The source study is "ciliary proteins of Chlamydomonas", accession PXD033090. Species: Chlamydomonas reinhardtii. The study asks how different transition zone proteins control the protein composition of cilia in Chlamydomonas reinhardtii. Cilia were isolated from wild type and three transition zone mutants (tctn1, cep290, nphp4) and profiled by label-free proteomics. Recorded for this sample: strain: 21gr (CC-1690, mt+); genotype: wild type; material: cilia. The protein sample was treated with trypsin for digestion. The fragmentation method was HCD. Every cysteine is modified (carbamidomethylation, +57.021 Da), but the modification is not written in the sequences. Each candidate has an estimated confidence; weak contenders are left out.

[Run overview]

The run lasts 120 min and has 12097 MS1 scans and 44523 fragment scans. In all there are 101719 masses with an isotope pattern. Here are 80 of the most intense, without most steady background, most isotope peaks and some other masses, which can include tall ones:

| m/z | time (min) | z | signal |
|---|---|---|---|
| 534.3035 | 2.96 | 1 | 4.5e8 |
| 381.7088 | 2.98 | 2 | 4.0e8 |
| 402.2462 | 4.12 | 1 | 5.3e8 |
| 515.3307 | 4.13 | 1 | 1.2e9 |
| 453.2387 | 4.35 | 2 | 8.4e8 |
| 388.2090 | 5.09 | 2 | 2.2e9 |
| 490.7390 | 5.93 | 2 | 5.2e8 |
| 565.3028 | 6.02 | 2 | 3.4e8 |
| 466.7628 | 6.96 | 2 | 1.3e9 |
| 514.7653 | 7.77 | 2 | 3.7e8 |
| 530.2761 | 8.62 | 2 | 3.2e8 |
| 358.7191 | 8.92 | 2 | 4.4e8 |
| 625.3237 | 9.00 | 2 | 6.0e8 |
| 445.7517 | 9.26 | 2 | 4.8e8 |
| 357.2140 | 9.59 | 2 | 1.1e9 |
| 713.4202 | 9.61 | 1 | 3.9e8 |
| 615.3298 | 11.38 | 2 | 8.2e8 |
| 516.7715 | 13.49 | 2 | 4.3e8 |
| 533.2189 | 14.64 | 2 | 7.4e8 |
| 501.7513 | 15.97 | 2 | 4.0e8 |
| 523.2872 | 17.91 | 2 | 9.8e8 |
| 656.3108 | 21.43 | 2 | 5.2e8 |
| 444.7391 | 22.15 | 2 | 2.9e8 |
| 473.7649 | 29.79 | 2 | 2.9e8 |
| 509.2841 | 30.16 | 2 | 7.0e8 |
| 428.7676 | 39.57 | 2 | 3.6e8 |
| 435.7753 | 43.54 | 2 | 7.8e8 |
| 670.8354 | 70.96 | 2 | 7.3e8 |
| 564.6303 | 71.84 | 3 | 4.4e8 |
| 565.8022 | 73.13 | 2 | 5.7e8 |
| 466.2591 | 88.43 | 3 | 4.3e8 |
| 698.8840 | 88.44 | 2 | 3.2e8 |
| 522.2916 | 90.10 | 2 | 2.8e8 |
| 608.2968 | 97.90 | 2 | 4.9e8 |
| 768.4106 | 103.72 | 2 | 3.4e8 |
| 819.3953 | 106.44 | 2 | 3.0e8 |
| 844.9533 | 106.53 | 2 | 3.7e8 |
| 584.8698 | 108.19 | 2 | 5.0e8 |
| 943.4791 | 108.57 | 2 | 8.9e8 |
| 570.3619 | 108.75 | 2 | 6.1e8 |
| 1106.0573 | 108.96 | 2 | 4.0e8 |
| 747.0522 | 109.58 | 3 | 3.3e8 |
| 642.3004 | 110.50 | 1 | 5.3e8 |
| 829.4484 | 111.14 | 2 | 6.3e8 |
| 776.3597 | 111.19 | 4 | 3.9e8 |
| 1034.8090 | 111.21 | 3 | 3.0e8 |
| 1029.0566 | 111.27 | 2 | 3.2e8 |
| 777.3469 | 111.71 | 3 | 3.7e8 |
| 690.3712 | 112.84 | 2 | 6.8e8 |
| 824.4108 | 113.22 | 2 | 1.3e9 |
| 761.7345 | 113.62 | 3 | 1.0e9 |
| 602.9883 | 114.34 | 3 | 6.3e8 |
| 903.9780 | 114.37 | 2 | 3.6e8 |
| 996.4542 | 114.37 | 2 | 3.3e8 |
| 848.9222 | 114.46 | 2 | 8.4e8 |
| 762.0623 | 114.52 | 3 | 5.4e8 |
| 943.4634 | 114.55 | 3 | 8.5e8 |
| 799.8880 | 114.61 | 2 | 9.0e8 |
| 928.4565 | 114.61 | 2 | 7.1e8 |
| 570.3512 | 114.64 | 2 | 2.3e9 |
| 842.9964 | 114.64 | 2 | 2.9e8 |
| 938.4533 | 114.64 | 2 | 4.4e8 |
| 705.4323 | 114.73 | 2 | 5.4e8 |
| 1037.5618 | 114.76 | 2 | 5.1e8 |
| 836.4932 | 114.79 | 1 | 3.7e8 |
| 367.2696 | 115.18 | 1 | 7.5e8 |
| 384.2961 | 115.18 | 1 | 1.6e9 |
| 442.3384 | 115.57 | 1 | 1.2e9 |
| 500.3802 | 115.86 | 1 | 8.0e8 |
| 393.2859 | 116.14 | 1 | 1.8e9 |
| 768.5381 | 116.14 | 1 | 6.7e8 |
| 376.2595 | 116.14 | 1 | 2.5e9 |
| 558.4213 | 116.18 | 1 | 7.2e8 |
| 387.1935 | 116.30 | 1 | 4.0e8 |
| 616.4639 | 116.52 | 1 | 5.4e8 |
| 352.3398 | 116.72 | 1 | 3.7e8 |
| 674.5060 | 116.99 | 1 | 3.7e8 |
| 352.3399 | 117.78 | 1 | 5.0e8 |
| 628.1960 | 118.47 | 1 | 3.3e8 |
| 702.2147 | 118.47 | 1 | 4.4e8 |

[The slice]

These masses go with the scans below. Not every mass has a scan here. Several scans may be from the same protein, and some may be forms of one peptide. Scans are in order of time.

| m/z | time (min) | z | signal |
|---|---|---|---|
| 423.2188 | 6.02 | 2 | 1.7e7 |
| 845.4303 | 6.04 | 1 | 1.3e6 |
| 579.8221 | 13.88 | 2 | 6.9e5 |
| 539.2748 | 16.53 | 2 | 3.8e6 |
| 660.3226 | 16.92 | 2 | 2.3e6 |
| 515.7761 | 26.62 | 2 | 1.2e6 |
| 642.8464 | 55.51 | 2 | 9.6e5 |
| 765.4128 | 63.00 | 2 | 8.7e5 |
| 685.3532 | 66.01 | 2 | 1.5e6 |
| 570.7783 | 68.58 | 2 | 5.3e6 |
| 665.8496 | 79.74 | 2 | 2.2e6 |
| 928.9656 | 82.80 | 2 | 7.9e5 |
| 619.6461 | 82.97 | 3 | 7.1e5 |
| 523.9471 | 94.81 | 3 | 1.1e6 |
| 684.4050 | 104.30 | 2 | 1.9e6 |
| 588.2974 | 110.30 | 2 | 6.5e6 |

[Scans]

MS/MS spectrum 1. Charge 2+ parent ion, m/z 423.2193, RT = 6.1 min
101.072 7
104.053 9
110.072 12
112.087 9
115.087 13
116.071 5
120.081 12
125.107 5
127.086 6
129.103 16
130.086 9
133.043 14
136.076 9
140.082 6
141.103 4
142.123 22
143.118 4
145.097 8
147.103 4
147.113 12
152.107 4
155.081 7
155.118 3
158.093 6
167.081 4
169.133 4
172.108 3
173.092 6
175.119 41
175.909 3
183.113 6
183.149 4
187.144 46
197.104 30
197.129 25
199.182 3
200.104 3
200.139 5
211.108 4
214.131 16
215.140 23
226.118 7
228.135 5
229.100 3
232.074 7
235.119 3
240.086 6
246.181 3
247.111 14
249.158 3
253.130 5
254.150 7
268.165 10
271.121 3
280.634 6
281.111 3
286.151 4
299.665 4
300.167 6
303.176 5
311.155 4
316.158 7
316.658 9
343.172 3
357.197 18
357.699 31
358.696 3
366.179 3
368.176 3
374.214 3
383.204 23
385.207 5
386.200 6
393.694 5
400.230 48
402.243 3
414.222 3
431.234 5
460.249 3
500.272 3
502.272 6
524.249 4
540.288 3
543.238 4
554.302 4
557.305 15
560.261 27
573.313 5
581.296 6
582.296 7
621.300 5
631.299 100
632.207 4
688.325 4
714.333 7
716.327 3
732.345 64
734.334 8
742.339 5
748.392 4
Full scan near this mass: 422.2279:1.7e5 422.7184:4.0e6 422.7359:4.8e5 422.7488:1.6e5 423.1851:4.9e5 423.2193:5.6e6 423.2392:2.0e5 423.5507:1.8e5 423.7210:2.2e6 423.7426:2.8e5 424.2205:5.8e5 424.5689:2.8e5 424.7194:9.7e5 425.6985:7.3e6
Match: ITACPQR
Confidence in the match: almost certain, 99%
Protein: Calponin-homology (CH) domain-containing protein (CHLRE_17g704300v5, A0A2K3CP55)
Ion assignments:
631.299,y5
732.345,y6
400.230,y3
187.144,a2
175.119,y1
560.261,y4
197.129,b2-18
215.140,b2
383.204,y3-17
133.043,imm(C(cam))
268.165,b3-18
112.087,imm(R-17)
145.097,int. TA-28
101.072,imm(Q)
714.333,y6-18
226.118,int. PQ
232.074,int. AC
155.081,int. TA-18
158.093,y1-17
173.092,int. TA
280.634,y4(2+)
303.176,y2
543.238,y4-17
286.151,y2-17

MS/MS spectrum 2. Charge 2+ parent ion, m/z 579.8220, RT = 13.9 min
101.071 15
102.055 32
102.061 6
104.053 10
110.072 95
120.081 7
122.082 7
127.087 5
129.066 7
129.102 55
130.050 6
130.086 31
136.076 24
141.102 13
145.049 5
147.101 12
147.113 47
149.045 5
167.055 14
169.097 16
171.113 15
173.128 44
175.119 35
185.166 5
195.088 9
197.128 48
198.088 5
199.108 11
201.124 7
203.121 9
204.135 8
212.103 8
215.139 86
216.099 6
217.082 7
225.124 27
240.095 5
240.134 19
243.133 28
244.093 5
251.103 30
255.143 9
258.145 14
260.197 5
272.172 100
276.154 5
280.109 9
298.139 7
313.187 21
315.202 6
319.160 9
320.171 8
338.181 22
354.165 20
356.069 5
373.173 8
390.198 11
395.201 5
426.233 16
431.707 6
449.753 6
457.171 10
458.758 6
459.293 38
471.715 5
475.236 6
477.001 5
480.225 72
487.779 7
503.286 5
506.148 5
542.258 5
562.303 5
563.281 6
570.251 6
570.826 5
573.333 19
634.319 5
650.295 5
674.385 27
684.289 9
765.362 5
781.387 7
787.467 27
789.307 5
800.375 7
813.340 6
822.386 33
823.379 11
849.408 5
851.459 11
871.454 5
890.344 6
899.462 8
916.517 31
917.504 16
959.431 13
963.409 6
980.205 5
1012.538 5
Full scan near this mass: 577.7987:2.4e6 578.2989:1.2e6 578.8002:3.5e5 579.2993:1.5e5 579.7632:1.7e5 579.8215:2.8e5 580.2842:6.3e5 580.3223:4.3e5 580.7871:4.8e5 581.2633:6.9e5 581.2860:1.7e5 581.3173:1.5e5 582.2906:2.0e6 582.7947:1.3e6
Match: ELELTNPSKK
Confidence in the match: almost certain, 99%
Protein: Calponin-homology (CH) domain-containing protein (CHLRE_17g704300v5, A0A2K3CP55)
Ion assignments:
215.139,a2
129.102,y1-18
147.113,y1
459.293,y4
102.055,a1
130.086,y1-17
916.517,y8
243.133,b2
674.385,y6
225.124,b2-18
787.467,y7
313.187,int. PSK
354.165,b3-18
573.333,y5
426.233,int. LTNP
449.753,y8-18(2+)
458.758,y8(2+)
1012.538,b9

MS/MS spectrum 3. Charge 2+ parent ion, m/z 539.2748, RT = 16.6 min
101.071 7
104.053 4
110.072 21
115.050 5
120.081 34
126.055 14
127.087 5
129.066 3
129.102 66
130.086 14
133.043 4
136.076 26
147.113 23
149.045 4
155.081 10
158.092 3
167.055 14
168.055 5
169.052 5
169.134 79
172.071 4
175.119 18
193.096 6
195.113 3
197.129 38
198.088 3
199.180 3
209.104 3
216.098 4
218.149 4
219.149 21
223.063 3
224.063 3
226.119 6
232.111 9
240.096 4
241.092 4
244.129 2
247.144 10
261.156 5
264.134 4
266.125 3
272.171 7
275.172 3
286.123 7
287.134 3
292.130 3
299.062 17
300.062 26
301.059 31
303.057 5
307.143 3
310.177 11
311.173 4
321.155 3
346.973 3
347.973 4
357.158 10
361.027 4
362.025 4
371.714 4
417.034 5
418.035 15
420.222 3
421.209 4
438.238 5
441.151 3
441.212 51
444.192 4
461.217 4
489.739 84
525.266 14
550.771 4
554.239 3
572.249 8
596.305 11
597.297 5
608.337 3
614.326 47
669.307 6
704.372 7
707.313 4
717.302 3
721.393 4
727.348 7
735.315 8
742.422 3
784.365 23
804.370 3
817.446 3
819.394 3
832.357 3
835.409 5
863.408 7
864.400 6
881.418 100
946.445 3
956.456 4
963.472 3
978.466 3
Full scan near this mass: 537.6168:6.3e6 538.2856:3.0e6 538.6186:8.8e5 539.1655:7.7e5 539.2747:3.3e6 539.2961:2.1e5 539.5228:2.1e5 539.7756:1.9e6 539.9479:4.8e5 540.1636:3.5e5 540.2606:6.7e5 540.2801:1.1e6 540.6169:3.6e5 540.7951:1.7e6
Match: VPPGMASQYK
Confidence in the match: almost certain, 99%
Protein: Calponin-homology (CH) domain-containing protein (CHLRE_17g704300v5, A0A2K3CP55)
Ion assignments:
881.418,y8
489.739,y9(2+)
169.134,a2
129.102,y1-18
441.212,y8(2+)
197.129,b2
136.076,imm(Y)
147.113,y1
784.365,y7
130.086,y1-17
525.266,y4
596.305,y5
310.177,y2
155.081,int. PG
357.158,int. PGMA
572.249,int. PGMASQ
727.348,y6
863.408,y8-18
286.123,int. PGM
101.071,imm(Q)
864.400,y8-17
438.238,y3
127.087,int. PG-28
216.098,int. SQ
104.053,imm(M)
264.134,int. QY-28
421.209,y3-17
444.192,int. PGMAS
195.113,int. PP
420.222,y3-18
978.466,y9
292.130,int. QY
198.088,int. SQ-18
287.134,int. ASQ

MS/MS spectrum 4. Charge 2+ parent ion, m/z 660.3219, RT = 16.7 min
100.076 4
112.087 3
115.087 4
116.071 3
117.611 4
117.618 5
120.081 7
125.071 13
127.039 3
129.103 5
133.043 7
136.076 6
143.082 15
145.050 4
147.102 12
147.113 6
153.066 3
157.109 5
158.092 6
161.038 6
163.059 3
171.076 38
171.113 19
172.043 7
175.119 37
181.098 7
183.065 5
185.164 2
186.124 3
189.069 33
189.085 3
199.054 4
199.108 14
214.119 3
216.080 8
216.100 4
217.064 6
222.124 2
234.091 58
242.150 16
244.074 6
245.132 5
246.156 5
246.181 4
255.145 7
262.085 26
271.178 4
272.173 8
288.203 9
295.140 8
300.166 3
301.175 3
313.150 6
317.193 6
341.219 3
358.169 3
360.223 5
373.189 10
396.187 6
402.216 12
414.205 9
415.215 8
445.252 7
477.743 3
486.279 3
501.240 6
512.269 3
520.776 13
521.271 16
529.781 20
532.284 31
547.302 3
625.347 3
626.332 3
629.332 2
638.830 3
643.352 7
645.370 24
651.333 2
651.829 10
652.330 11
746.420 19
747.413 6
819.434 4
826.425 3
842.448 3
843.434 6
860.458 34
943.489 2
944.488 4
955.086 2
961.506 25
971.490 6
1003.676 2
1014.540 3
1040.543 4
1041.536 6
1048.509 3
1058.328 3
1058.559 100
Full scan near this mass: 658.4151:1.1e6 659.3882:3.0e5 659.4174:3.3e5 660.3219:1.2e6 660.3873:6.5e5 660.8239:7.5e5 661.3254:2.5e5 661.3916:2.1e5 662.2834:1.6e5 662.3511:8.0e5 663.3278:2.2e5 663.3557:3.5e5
Match: CTPTNTLSQAAR
Confidence in the match: almost certain, 99%
Protein: Calponin-homology (CH) domain-containing protein (CHLRE_17g704300v5, A0A2K3CP55)
Ion assignments:
1058.559,y10
234.091,a2
175.119,y1
860.458,y8
532.284,y5
262.085,b2
961.506,y9
645.370,y6
529.781,y10(2+)
746.420,y7
171.113,int. TP-28
521.271,y10-17(2+)
143.082,int. AA
199.108,int. TP
520.776,y10-18(2+)
295.140,int. PTN-18
445.252,y4
181.098,int. TP-18
133.043,a1
313.150,int. PTN
158.092,y1-17
843.434,y8-17
244.074,b2-18
317.193,y3
1041.536,y10-17
246.156,y2
157.109,y1-18
1040.543,y10-18
216.100,int. TN
115.087,int. AA-28
944.488,y9-17
300.166,y3-17
112.087,imm(R-17)
842.448,y8-18
358.169,int. SQAA
943.489,y9-18

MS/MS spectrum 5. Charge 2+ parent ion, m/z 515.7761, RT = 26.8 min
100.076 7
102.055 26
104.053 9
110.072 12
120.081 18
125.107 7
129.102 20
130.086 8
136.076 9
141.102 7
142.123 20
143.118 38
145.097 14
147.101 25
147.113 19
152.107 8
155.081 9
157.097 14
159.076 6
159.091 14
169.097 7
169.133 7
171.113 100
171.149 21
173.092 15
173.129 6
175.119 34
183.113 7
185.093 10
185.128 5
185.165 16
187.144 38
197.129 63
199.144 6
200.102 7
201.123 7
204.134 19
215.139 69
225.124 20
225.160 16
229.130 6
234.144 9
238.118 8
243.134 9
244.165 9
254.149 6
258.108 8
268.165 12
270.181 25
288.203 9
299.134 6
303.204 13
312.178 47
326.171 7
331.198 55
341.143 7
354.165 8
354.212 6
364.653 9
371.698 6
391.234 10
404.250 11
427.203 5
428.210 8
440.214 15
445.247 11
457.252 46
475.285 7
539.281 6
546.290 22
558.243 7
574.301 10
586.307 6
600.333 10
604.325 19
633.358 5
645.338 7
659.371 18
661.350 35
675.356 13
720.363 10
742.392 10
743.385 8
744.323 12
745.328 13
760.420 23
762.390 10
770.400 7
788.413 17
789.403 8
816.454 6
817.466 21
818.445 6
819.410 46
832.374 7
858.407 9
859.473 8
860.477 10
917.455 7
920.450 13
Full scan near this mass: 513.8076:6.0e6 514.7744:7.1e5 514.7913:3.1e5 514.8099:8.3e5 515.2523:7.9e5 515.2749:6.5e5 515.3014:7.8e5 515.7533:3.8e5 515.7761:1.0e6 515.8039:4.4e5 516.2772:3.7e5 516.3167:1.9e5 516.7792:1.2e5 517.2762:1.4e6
Compared with scan 2, this peptide measures about 128.09 Da lighter. Shared peaks include that scan's b2 and y1. Shifted by that mass: scan 2's y4 to 331.198 (y3 here), y6 to 546.290 (y5 here), y7 to 659.371 (y6 here), y8 to 788.413 (y7 here).
Match: ELELTNPSK
Confidence in the match: almost certain, 99%
Protein: Calponin-homology (CH) domain-containing protein (CHLRE_17g704300v5, A0A2K3CP55)
Ion assignments:
215.139,a2
331.198,y3
102.055,a1
546.290,y5
129.102,y1-18
225.124,b2-18
147.113,y1
659.371,y6
788.413,y7
234.144,y2
243.134,b2
130.086,y1-17
354.165,b3-18
428.210,y4-17
770.400,y7-18
586.307,b5

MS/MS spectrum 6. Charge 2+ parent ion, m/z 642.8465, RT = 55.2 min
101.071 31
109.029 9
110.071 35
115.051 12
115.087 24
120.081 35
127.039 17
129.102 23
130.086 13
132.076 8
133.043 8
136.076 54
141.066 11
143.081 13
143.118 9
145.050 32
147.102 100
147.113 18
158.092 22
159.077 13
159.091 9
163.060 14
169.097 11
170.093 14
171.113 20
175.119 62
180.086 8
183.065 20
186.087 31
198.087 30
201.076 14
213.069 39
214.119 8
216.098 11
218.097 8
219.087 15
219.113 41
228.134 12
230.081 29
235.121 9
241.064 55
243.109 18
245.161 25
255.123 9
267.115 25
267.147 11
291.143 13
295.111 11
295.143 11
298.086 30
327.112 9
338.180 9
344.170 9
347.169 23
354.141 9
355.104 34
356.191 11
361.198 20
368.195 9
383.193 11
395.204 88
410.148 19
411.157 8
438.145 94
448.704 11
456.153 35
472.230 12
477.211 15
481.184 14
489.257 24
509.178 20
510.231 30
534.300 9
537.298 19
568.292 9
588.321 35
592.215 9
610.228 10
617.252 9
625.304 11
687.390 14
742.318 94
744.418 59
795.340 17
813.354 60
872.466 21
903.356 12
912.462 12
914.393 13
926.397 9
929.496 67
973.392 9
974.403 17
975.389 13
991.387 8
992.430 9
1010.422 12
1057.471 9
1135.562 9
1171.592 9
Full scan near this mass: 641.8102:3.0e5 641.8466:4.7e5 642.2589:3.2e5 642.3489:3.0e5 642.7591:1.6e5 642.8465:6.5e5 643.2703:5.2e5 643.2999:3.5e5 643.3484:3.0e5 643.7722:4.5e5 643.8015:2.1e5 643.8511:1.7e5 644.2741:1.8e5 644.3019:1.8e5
Match: LGGQGQGVVQWR
Confidence in the match: almost certain, 99%
Protein: Calponin-homology (CH) domain-containing protein (CHLRE_17g704300v5, A0A2K3CP55)
Ion assignments:
395.204,b5-18
929.496,y8
175.119,y1
744.418,y6
588.321,y4
101.071,imm(Q)
489.257,y3
158.092,y1-17
872.466,y7
361.198,y2
171.113,b2
243.109,int. GGQ
687.390,y5
912.462,y8-17
228.134,b3
472.230,y3-17
356.191,b4
143.118,a2
159.091,imm(W)
338.180,b4-18
1171.592,y11
344.170,y2-17

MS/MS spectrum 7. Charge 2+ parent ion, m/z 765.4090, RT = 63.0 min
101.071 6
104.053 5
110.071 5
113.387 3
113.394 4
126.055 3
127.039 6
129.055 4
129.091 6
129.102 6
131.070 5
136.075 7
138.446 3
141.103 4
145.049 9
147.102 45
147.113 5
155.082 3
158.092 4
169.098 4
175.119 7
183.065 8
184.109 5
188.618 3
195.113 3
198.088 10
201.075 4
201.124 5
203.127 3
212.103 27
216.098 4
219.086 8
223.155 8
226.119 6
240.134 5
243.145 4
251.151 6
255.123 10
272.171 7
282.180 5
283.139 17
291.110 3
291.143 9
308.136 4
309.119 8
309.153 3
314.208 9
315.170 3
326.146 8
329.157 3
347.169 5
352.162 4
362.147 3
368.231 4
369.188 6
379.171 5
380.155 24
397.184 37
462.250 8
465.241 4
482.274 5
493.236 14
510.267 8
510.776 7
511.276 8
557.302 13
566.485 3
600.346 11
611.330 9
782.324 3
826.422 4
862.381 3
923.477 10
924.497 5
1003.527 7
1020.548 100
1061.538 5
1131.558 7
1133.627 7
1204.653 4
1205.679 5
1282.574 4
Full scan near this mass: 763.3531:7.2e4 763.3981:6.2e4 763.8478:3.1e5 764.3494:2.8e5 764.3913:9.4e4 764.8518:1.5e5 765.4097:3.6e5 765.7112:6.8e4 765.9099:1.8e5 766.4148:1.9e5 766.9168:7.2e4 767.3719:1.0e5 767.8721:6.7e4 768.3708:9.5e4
Match: NPNALPPPEPNTLR
Confidence in the match: almost certain, 99%
Protein: Calponin-homology (CH) domain-containing protein (CHLRE_17g704300v5, A0A2K3CP55)
Ion assignments:
1020.548,y9
397.184,b4
212.103,b2
380.155,b4-17
283.139,int. PNA
493.236,b5-17
600.346,y5
198.088,int. NT-18
511.276,y9(2+) 13C
309.119,b3-17
462.250,y8(2+)
326.146,b3
510.267,b5
1003.527,y9-17
510.776,y9(2+)
1133.627,y10
175.119,y1
369.188,a4
282.180,int. ALP
482.274,a5
184.109,a2
379.171,b4-18
308.136,b3-18
158.092,y1-17
216.098,int. NT
195.113,int. PP

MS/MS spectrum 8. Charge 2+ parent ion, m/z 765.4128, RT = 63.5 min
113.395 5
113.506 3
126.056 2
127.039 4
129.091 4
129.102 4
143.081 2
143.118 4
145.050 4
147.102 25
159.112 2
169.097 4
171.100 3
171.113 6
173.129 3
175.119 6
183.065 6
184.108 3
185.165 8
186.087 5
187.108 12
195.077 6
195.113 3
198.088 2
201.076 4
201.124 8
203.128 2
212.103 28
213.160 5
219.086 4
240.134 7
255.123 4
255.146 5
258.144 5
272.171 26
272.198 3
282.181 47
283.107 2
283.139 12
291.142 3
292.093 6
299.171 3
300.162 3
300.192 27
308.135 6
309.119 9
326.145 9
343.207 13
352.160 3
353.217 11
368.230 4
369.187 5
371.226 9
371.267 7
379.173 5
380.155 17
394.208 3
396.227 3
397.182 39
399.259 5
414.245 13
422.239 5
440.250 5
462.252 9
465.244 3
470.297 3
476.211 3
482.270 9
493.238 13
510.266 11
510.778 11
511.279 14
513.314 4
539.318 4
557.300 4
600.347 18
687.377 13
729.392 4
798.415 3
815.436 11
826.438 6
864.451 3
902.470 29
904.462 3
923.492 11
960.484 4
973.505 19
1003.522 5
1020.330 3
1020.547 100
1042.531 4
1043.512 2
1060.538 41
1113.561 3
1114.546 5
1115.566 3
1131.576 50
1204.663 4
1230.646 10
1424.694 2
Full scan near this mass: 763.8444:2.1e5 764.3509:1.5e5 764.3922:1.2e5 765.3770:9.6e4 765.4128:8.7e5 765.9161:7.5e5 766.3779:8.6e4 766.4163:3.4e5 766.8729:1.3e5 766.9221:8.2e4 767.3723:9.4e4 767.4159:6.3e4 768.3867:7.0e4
The same precursor as scan 7. The peaks in common include that scan's b3, b4, b5, y1, y5, y8(2+), y9 and y9(2+).
Match: NPNALPPPEPNTLR
Confidence in the match: almost certain, 99%
Protein: Calponin-homology (CH) domain-containing protein (CHLRE_17g704300v5, A0A2K3CP55)
Ion assignments:
1020.547,y9
282.181,int. ALP
397.182,b4
212.103,b2
600.347,y5
380.155,b4-17
511.279,y9(2+) 13C
493.238,b5-17
283.139,int. PNA
510.266,b5
923.492,y8
510.778,y9(2+)
482.270,a5
309.119,b3-17
326.145,b3
462.252,y8(2+)
308.135,b3-18
175.119,y1
826.438,y7
195.077,b2-17
379.173,b4-18
1003.522,y9-17
369.187,a4
1204.663,y11
729.392,y6
299.171,int. NAL
184.108,a2
396.227,int. PNAL
Likely interfering peptide: VSLVASASQSSVAAPR [z=2] - b2 187.108, y2 272.171, b3 300.192, y3 343.207, b4 399.259, y4 414.245, b5 470.297, y5 513.314, y7 687.377, y8 815.436, y9 902.470, y10 973.505, y11 1060.538, y12 1131.576, y13 1230.646

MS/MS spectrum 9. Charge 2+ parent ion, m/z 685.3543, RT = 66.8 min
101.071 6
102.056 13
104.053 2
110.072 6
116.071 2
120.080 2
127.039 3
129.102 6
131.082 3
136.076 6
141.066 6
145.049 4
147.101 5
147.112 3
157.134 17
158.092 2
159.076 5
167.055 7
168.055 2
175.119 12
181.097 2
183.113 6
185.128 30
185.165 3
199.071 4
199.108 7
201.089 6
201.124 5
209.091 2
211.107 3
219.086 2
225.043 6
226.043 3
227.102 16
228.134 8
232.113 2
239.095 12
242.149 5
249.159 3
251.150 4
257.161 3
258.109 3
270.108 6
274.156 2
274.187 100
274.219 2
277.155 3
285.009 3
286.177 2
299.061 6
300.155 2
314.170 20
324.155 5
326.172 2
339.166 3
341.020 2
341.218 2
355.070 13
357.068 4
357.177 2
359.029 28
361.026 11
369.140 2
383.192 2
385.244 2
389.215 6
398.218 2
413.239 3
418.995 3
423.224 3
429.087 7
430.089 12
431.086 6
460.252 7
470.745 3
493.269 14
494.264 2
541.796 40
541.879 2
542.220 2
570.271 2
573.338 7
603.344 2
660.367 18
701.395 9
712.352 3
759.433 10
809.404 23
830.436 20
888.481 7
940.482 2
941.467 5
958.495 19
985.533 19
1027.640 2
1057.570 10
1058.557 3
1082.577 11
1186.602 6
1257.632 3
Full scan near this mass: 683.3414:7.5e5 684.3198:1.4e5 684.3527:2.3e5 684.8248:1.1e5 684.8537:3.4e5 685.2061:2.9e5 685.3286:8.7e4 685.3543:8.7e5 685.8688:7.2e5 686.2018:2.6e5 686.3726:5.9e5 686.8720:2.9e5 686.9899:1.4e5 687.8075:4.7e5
Match: ASEPPEVGTIDVR
Confidence in the match: almost certain, 99%
Protein: Calponin-homology (CH) domain-containing protein (CHLRE_17g704300v5, A0A2K3CP55)
Ion assignments:
274.187,y2
541.796,y10(2+)
985.533,y9
660.367,y6
493.269,y9(2+)
102.056,imm(E)
175.119,y1
1082.577,y10
759.433,y7
888.481,y8
389.215,y3
141.066,b2-18
270.108,b3-18
324.155,int. EPP
159.076,b2
423.224,int. PPEV
131.082,a2
257.161,y2-17
158.092,y1-17
383.192,int. PEVG
326.172,int. PEV
603.344,y5
Likely interfering peptide: IAEVQEQIADVR [z=2] - b2 185.128, b3 314.170, b4 413.239, y4 460.252, y5 573.338, y6 701.395, y7 830.436, y8 958.495, y9 1057.570, y10 1186.602

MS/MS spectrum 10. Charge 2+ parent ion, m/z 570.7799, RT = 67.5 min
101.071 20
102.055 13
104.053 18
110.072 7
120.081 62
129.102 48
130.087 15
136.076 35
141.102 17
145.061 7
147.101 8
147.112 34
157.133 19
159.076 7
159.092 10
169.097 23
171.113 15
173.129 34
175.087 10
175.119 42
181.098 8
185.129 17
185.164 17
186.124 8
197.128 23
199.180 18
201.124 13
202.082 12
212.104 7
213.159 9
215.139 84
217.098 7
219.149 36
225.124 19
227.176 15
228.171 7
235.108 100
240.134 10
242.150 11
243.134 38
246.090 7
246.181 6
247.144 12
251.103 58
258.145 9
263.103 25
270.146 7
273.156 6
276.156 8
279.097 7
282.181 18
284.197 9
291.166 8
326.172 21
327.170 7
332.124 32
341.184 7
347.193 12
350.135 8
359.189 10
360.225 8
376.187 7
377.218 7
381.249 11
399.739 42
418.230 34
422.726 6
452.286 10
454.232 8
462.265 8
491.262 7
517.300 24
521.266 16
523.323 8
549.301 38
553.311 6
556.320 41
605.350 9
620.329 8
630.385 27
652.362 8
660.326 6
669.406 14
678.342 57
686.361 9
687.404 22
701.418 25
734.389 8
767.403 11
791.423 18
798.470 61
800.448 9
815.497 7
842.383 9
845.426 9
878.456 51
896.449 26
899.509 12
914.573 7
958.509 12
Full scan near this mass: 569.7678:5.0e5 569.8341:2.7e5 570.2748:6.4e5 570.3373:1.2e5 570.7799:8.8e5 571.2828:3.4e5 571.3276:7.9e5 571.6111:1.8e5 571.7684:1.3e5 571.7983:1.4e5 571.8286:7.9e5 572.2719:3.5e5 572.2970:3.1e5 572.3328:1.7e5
Match: DFSIESSSIR
Confidence in the match: highly likely, 95%
Protein: Calponin-homology (CH) domain-containing protein (CHLRE_17g704300v5, A0A2K3CP55)
Ion assignments:
235.108,a2
120.081,imm(F)
678.342,y6
878.456,y8
175.119,y1
549.301,y5
332.124,b3-18
263.103,b2
791.423,y7
102.055,imm(E)
462.265,y4
350.135,b3
660.326,y6-18
Likely interfering peptide: ELTPALVAAEK [z=2] - y1 147.112, b2 243.134, y2 276.156, y3 347.193, y4 418.230, y5 517.300, y6 630.385, y7 701.418, y8 798.470

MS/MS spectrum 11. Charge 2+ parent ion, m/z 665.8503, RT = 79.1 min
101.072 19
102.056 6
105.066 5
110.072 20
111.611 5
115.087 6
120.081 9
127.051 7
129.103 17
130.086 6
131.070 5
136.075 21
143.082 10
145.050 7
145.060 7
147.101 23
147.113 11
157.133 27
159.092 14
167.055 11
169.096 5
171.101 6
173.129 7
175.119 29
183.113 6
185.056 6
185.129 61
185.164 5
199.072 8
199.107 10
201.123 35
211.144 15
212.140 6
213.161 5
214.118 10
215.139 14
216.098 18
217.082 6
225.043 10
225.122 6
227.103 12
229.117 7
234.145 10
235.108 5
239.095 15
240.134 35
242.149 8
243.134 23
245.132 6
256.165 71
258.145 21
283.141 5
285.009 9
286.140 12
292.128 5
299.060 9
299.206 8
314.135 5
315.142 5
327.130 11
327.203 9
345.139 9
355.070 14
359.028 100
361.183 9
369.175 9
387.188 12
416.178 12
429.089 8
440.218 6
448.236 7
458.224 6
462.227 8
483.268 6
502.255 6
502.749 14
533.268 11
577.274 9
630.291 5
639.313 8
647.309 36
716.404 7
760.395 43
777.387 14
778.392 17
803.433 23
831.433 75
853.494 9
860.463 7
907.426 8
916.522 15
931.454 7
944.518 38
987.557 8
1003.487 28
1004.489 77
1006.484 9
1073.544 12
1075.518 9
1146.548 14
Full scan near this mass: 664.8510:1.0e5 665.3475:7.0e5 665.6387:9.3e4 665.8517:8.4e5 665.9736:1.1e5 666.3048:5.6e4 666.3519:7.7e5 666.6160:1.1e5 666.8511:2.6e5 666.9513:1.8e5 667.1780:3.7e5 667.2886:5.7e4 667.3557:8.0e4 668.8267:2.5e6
Match: GSLELAINATGER
Confidence in the match: almost certain, 99%
Protein: Calponin-homology (CH) domain-containing protein (CHLRE_17g704300v5, A0A2K3CP55)
Ion assignments:
831.433,y8
760.395,y7
944.518,y9
647.309,y6
240.134,b3-18
175.119,y1
258.145,b3
387.188,b4
533.268,y5
361.183,y3
369.175,b4-18
462.227,y4
145.060,b2
127.051,b2-18
102.056,imm(E)
630.291,y6-17
Likely interfering peptide: DTQALSTLANAAR [z=2] - b2 217.082, b3 345.139, b4 416.178, y7 716.404, y8 803.433, y9 916.522, y10 987.557

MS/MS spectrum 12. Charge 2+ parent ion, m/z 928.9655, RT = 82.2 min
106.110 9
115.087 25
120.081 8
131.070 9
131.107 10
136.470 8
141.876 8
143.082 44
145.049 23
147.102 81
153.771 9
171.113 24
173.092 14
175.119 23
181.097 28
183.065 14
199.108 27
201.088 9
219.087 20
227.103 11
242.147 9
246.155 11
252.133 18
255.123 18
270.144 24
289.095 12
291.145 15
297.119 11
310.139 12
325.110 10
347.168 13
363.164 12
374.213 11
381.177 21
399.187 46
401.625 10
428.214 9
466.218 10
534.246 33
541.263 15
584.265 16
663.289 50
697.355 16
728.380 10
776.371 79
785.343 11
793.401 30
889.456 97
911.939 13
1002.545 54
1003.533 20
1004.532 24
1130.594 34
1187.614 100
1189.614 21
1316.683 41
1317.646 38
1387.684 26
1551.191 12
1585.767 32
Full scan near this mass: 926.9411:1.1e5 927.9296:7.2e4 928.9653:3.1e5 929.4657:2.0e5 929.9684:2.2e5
Match: AAEPTAEGQIIIECQAR
Confidence in the match: almost certain, 99%
Protein: Calponin-homology (CH) domain-containing protein (CHLRE_17g704300v5, A0A2K3CP55)
Ion assignments:
1187.614,y10
889.456,y7
776.371,y6
1002.545,y8
663.289,y5
399.187,int. AEPT
143.082,b2
1316.683,y11
1130.594,y9
534.246,y4
793.401,y14(2+)
181.097,int. PT-18
199.108,int. PT
1387.684,y12
115.087,a2
270.144,int. PTA
171.113,int. PT-28
175.119,y1
252.133,int. PTA-18
584.265,int. PTAEGQ
541.263,b6
173.092,int. TA
289.095,int. CQ
246.155,y2
227.103,int. EP
374.213,y3
428.214,int. EGQI
201.088,int. AE

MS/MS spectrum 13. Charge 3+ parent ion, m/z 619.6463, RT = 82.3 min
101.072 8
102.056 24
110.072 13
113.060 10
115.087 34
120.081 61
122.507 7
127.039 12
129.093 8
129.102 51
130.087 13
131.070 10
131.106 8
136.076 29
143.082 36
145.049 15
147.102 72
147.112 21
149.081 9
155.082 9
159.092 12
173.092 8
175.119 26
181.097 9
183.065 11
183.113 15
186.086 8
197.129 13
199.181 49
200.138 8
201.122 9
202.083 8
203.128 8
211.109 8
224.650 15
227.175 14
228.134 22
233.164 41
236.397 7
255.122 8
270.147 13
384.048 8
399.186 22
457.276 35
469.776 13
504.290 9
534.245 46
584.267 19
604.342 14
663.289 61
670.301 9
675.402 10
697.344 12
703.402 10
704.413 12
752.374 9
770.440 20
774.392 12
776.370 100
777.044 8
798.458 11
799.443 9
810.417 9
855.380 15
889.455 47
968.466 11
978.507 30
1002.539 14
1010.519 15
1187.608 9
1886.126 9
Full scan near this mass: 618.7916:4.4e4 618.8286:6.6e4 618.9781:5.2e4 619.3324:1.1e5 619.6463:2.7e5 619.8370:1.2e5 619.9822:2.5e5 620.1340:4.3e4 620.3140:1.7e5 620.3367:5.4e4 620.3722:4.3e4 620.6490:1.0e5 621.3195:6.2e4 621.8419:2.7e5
Same neutral mass as scan 12, at another charge and at about the same time. The peaks in common include scan 12's b2, y1, y4, y5, y6, y7, y8 and y10.
Match: AAEPTAEGQIIIECQAR
Confidence in the match: almost certain, 99%
Protein: Calponin-homology (CH) domain-containing protein (CHLRE_17g704300v5, A0A2K3CP55)
Ion assignments:
776.370,y6
663.289,y5
889.455,y7
534.245,y4
143.082,b2
115.087,a2
175.119,y1
102.056,imm(E)
399.186,int. AEPT
584.267,int. PTAEGQ
855.380,b9
1002.539,y8
270.147,int. PTA
968.466,b10
670.301,b7
1187.608,y10
101.072,imm(Q)

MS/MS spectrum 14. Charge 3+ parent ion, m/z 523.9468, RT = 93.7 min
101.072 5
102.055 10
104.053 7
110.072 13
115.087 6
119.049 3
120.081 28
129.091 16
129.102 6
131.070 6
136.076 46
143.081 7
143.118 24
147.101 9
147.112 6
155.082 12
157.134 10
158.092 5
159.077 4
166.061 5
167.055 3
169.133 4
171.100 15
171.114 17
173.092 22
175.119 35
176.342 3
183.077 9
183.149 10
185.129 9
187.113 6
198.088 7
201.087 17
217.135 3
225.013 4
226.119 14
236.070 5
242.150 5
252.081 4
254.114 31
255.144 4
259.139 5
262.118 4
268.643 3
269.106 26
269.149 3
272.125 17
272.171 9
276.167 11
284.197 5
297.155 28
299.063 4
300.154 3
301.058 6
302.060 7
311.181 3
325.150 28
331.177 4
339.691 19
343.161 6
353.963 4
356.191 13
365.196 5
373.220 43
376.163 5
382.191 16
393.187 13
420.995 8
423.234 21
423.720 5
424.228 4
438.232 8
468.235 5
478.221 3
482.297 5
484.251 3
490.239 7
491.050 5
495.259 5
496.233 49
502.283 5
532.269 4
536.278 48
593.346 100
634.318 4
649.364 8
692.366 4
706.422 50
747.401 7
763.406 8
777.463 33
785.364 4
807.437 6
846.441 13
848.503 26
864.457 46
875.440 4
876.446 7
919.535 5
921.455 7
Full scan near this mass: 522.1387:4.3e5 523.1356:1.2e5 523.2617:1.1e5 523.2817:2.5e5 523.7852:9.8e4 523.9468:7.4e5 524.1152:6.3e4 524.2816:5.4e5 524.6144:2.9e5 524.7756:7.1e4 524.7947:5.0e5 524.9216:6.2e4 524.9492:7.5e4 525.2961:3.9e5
Match: MHLNPIGTGIYPTR
Confidence in the match: almost certain, 99%
Protein: Calponin-homology (CH) domain-containing protein (CHLRE_17g704300v5, A0A2K3CP55)
Ion assignments:
496.233,b4
536.278,y4
136.076,imm(Y)
373.220,y3
175.119,y1
269.106,b2
382.191,b3
110.072,imm(H)
356.191,y3-17
276.167,y2
649.364,y5
921.455,b9
104.053,imm(M)
807.437,y7
187.113,y3(2+)
423.720,b8-18(2+)
365.196,int. HLN
259.139,y2-17
158.092,y1-17
468.235,a4
478.221,b4-18
268.643,y4(2+)

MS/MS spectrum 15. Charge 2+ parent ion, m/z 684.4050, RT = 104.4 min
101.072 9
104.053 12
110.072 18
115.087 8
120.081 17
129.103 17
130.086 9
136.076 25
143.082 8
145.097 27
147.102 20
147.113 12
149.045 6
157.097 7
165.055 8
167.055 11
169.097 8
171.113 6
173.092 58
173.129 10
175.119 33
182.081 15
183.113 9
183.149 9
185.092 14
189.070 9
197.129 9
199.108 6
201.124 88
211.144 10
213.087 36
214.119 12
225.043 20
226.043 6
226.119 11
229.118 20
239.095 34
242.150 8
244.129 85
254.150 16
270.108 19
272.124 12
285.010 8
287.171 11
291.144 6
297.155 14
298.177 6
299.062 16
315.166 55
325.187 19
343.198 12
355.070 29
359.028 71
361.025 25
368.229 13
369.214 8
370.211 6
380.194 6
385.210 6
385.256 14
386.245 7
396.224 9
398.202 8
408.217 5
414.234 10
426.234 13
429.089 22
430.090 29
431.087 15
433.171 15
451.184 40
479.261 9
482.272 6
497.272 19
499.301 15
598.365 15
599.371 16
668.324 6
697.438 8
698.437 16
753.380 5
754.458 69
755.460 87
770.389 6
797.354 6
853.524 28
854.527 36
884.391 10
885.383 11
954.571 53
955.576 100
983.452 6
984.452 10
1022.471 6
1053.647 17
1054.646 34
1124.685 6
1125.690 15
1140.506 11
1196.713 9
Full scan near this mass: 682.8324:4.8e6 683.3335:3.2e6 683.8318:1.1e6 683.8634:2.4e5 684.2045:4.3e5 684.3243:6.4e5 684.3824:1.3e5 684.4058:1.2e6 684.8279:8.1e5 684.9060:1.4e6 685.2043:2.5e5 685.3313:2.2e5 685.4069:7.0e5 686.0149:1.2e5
Match: TAAAVTVGVVNPLR
Confidence in the match: almost certain, 99%
Protein: Calponin-homology (CH) domain-containing protein (CHLRE_17g704300v5, A0A2K3CP55)
Ion assignments:
244.129,b3
754.458,y7
173.092,b2
315.166,b4
954.571,y9
175.119,y1
853.524,y8
145.097,a2
497.272,b6-18
325.187,int. NPL
1053.647,y10
499.301,y4
598.365,y5
297.155,b4-18
385.256,y3
368.229,y3-17
214.119,int. AAA
343.198,int. AAVT
226.119,b3-18
287.171,a4
414.234,b5
396.224,b5-18
242.150,int. AAV
697.438,y6
369.214,y7-17(2+)
1124.685,y11
482.272,y4-17
370.211,int. GVVN

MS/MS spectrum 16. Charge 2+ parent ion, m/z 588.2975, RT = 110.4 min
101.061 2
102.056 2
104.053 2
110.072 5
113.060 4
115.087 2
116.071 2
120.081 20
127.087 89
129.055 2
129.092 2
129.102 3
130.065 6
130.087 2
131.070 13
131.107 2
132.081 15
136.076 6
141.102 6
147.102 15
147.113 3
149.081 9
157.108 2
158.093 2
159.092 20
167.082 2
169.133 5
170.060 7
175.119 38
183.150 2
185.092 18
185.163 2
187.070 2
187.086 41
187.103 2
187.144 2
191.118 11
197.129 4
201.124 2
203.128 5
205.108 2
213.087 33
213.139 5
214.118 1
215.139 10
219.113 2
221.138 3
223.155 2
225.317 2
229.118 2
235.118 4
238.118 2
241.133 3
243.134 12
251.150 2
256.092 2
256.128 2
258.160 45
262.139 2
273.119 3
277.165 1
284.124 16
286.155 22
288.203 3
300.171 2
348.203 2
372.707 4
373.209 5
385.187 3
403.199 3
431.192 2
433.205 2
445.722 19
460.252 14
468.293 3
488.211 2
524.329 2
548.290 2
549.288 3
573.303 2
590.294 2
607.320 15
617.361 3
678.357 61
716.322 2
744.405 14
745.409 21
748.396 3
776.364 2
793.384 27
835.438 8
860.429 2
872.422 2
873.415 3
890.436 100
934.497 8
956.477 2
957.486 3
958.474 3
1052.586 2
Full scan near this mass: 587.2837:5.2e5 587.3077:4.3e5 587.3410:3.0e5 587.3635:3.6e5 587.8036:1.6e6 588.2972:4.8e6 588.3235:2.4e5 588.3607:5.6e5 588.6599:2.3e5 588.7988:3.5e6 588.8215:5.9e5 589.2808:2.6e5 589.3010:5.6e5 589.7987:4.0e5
Match: VWPDAFGLDR
Confidence in the match: almost certain, 99%
Protein: Calponin-homology (CH) domain-containing protein (CHLRE_17g704300v5, A0A2K3CP55)
Ion assignments:
890.436,y8
678.357,y6
258.160,a2
175.119,y1
213.087,int. PD
793.384,y7
286.155,b2
159.092,imm(W)
120.081,imm(F)
445.722,y8(2+)
185.092,int. PD-28
284.124,int. PDA
607.320,y5
460.252,y4
191.118,int. AF-28
273.119,y2-17
873.415,y8-17
229.118,int. LD
431.192,int. PDAF
590.294,y5-17
187.070,int. DA
157.108,y1-18
488.211,int. PDAFG
158.093,y1-17
201.124,int. LD-28
872.422,y8-18
433.205,int. FGLD
776.364,y7-17
219.113,int. AF

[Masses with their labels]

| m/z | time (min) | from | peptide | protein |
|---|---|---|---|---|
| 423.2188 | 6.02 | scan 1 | ITACPQR | Calponin-homology (CH) domain-containing protein (A0A2K3CP55) |
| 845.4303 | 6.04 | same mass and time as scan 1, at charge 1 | ITACPQR | Calponin-homology (CH) domain-containing protein (A0A2K3CP55) |
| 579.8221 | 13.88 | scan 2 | ELELTNPSKK | Calponin-homology (CH) domain-containing protein (A0A2K3CP55) |
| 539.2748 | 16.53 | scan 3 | VPPGMASQYK | Calponin-homology (CH) domain-containing protein (A0A2K3CP55) |
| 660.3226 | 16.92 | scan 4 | CTPTNTLSQAAR | Calponin-homology (CH) domain-containing protein (A0A2K3CP55) |
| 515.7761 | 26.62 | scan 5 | ELELTNPSK | Calponin-homology (CH) domain-containing protein (A0A2K3CP55) |
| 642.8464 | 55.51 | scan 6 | LGGQGQGVVQWR | Calponin-homology (CH) domain-containing protein (A0A2K3CP55) |
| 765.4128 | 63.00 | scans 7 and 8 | NPNALPPPEPNTLR | Calponin-homology (CH) domain-containing protein (A0A2K3CP55) |
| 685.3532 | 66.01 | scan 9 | ASEPPEVGTIDVR | Calponin-homology (CH) domain-containing protein (A0A2K3CP55) |
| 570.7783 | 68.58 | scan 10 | DFSIESSSIR | Calponin-homology (CH) domain-containing protein (A0A2K3CP55) |
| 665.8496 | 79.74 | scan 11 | GSLELAINATGER | Calponin-homology (CH) domain-containing protein (A0A2K3CP55) |
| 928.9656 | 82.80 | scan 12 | AAEPTAEGQIIIECQAR | Calponin-homology (CH) domain-containing protein (A0A2K3CP55) |
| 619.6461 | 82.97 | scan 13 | AAEPTAEGQIIIECQAR | Calponin-homology (CH) domain-containing protein (A0A2K3CP55) |
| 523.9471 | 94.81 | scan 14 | MHLNPIGTGIYPTR | Calponin-homology (CH) domain-containing protein (A0A2K3CP55) |
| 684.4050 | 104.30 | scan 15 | TAAAVTVGVVNPLR | Calponin-homology (CH) domain-containing protein (A0A2K3CP55) |
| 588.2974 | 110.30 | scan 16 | VWPDAFGLDR | Calponin-homology (CH) domain-containing protein (A0A2K3CP55) |

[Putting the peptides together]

- Scans 1, 2, 3, 4, 5, 6, 7, 8, 9, 10, 11, 12, 13, 14, 15 and 16: 14 peptides of Calponin-homology (CH) domain-containing protein (CHLRE_17g704300v5, A0A2K3CP55). These scans cover residues 1706-1715, 1728-1737, 1750-1761, 1878-1887, 2062-2089, 2181-2193, 2202-2218, 2254-2270, 2296-2308, 2313-2326 and 2503-2514 of its 2939 residues.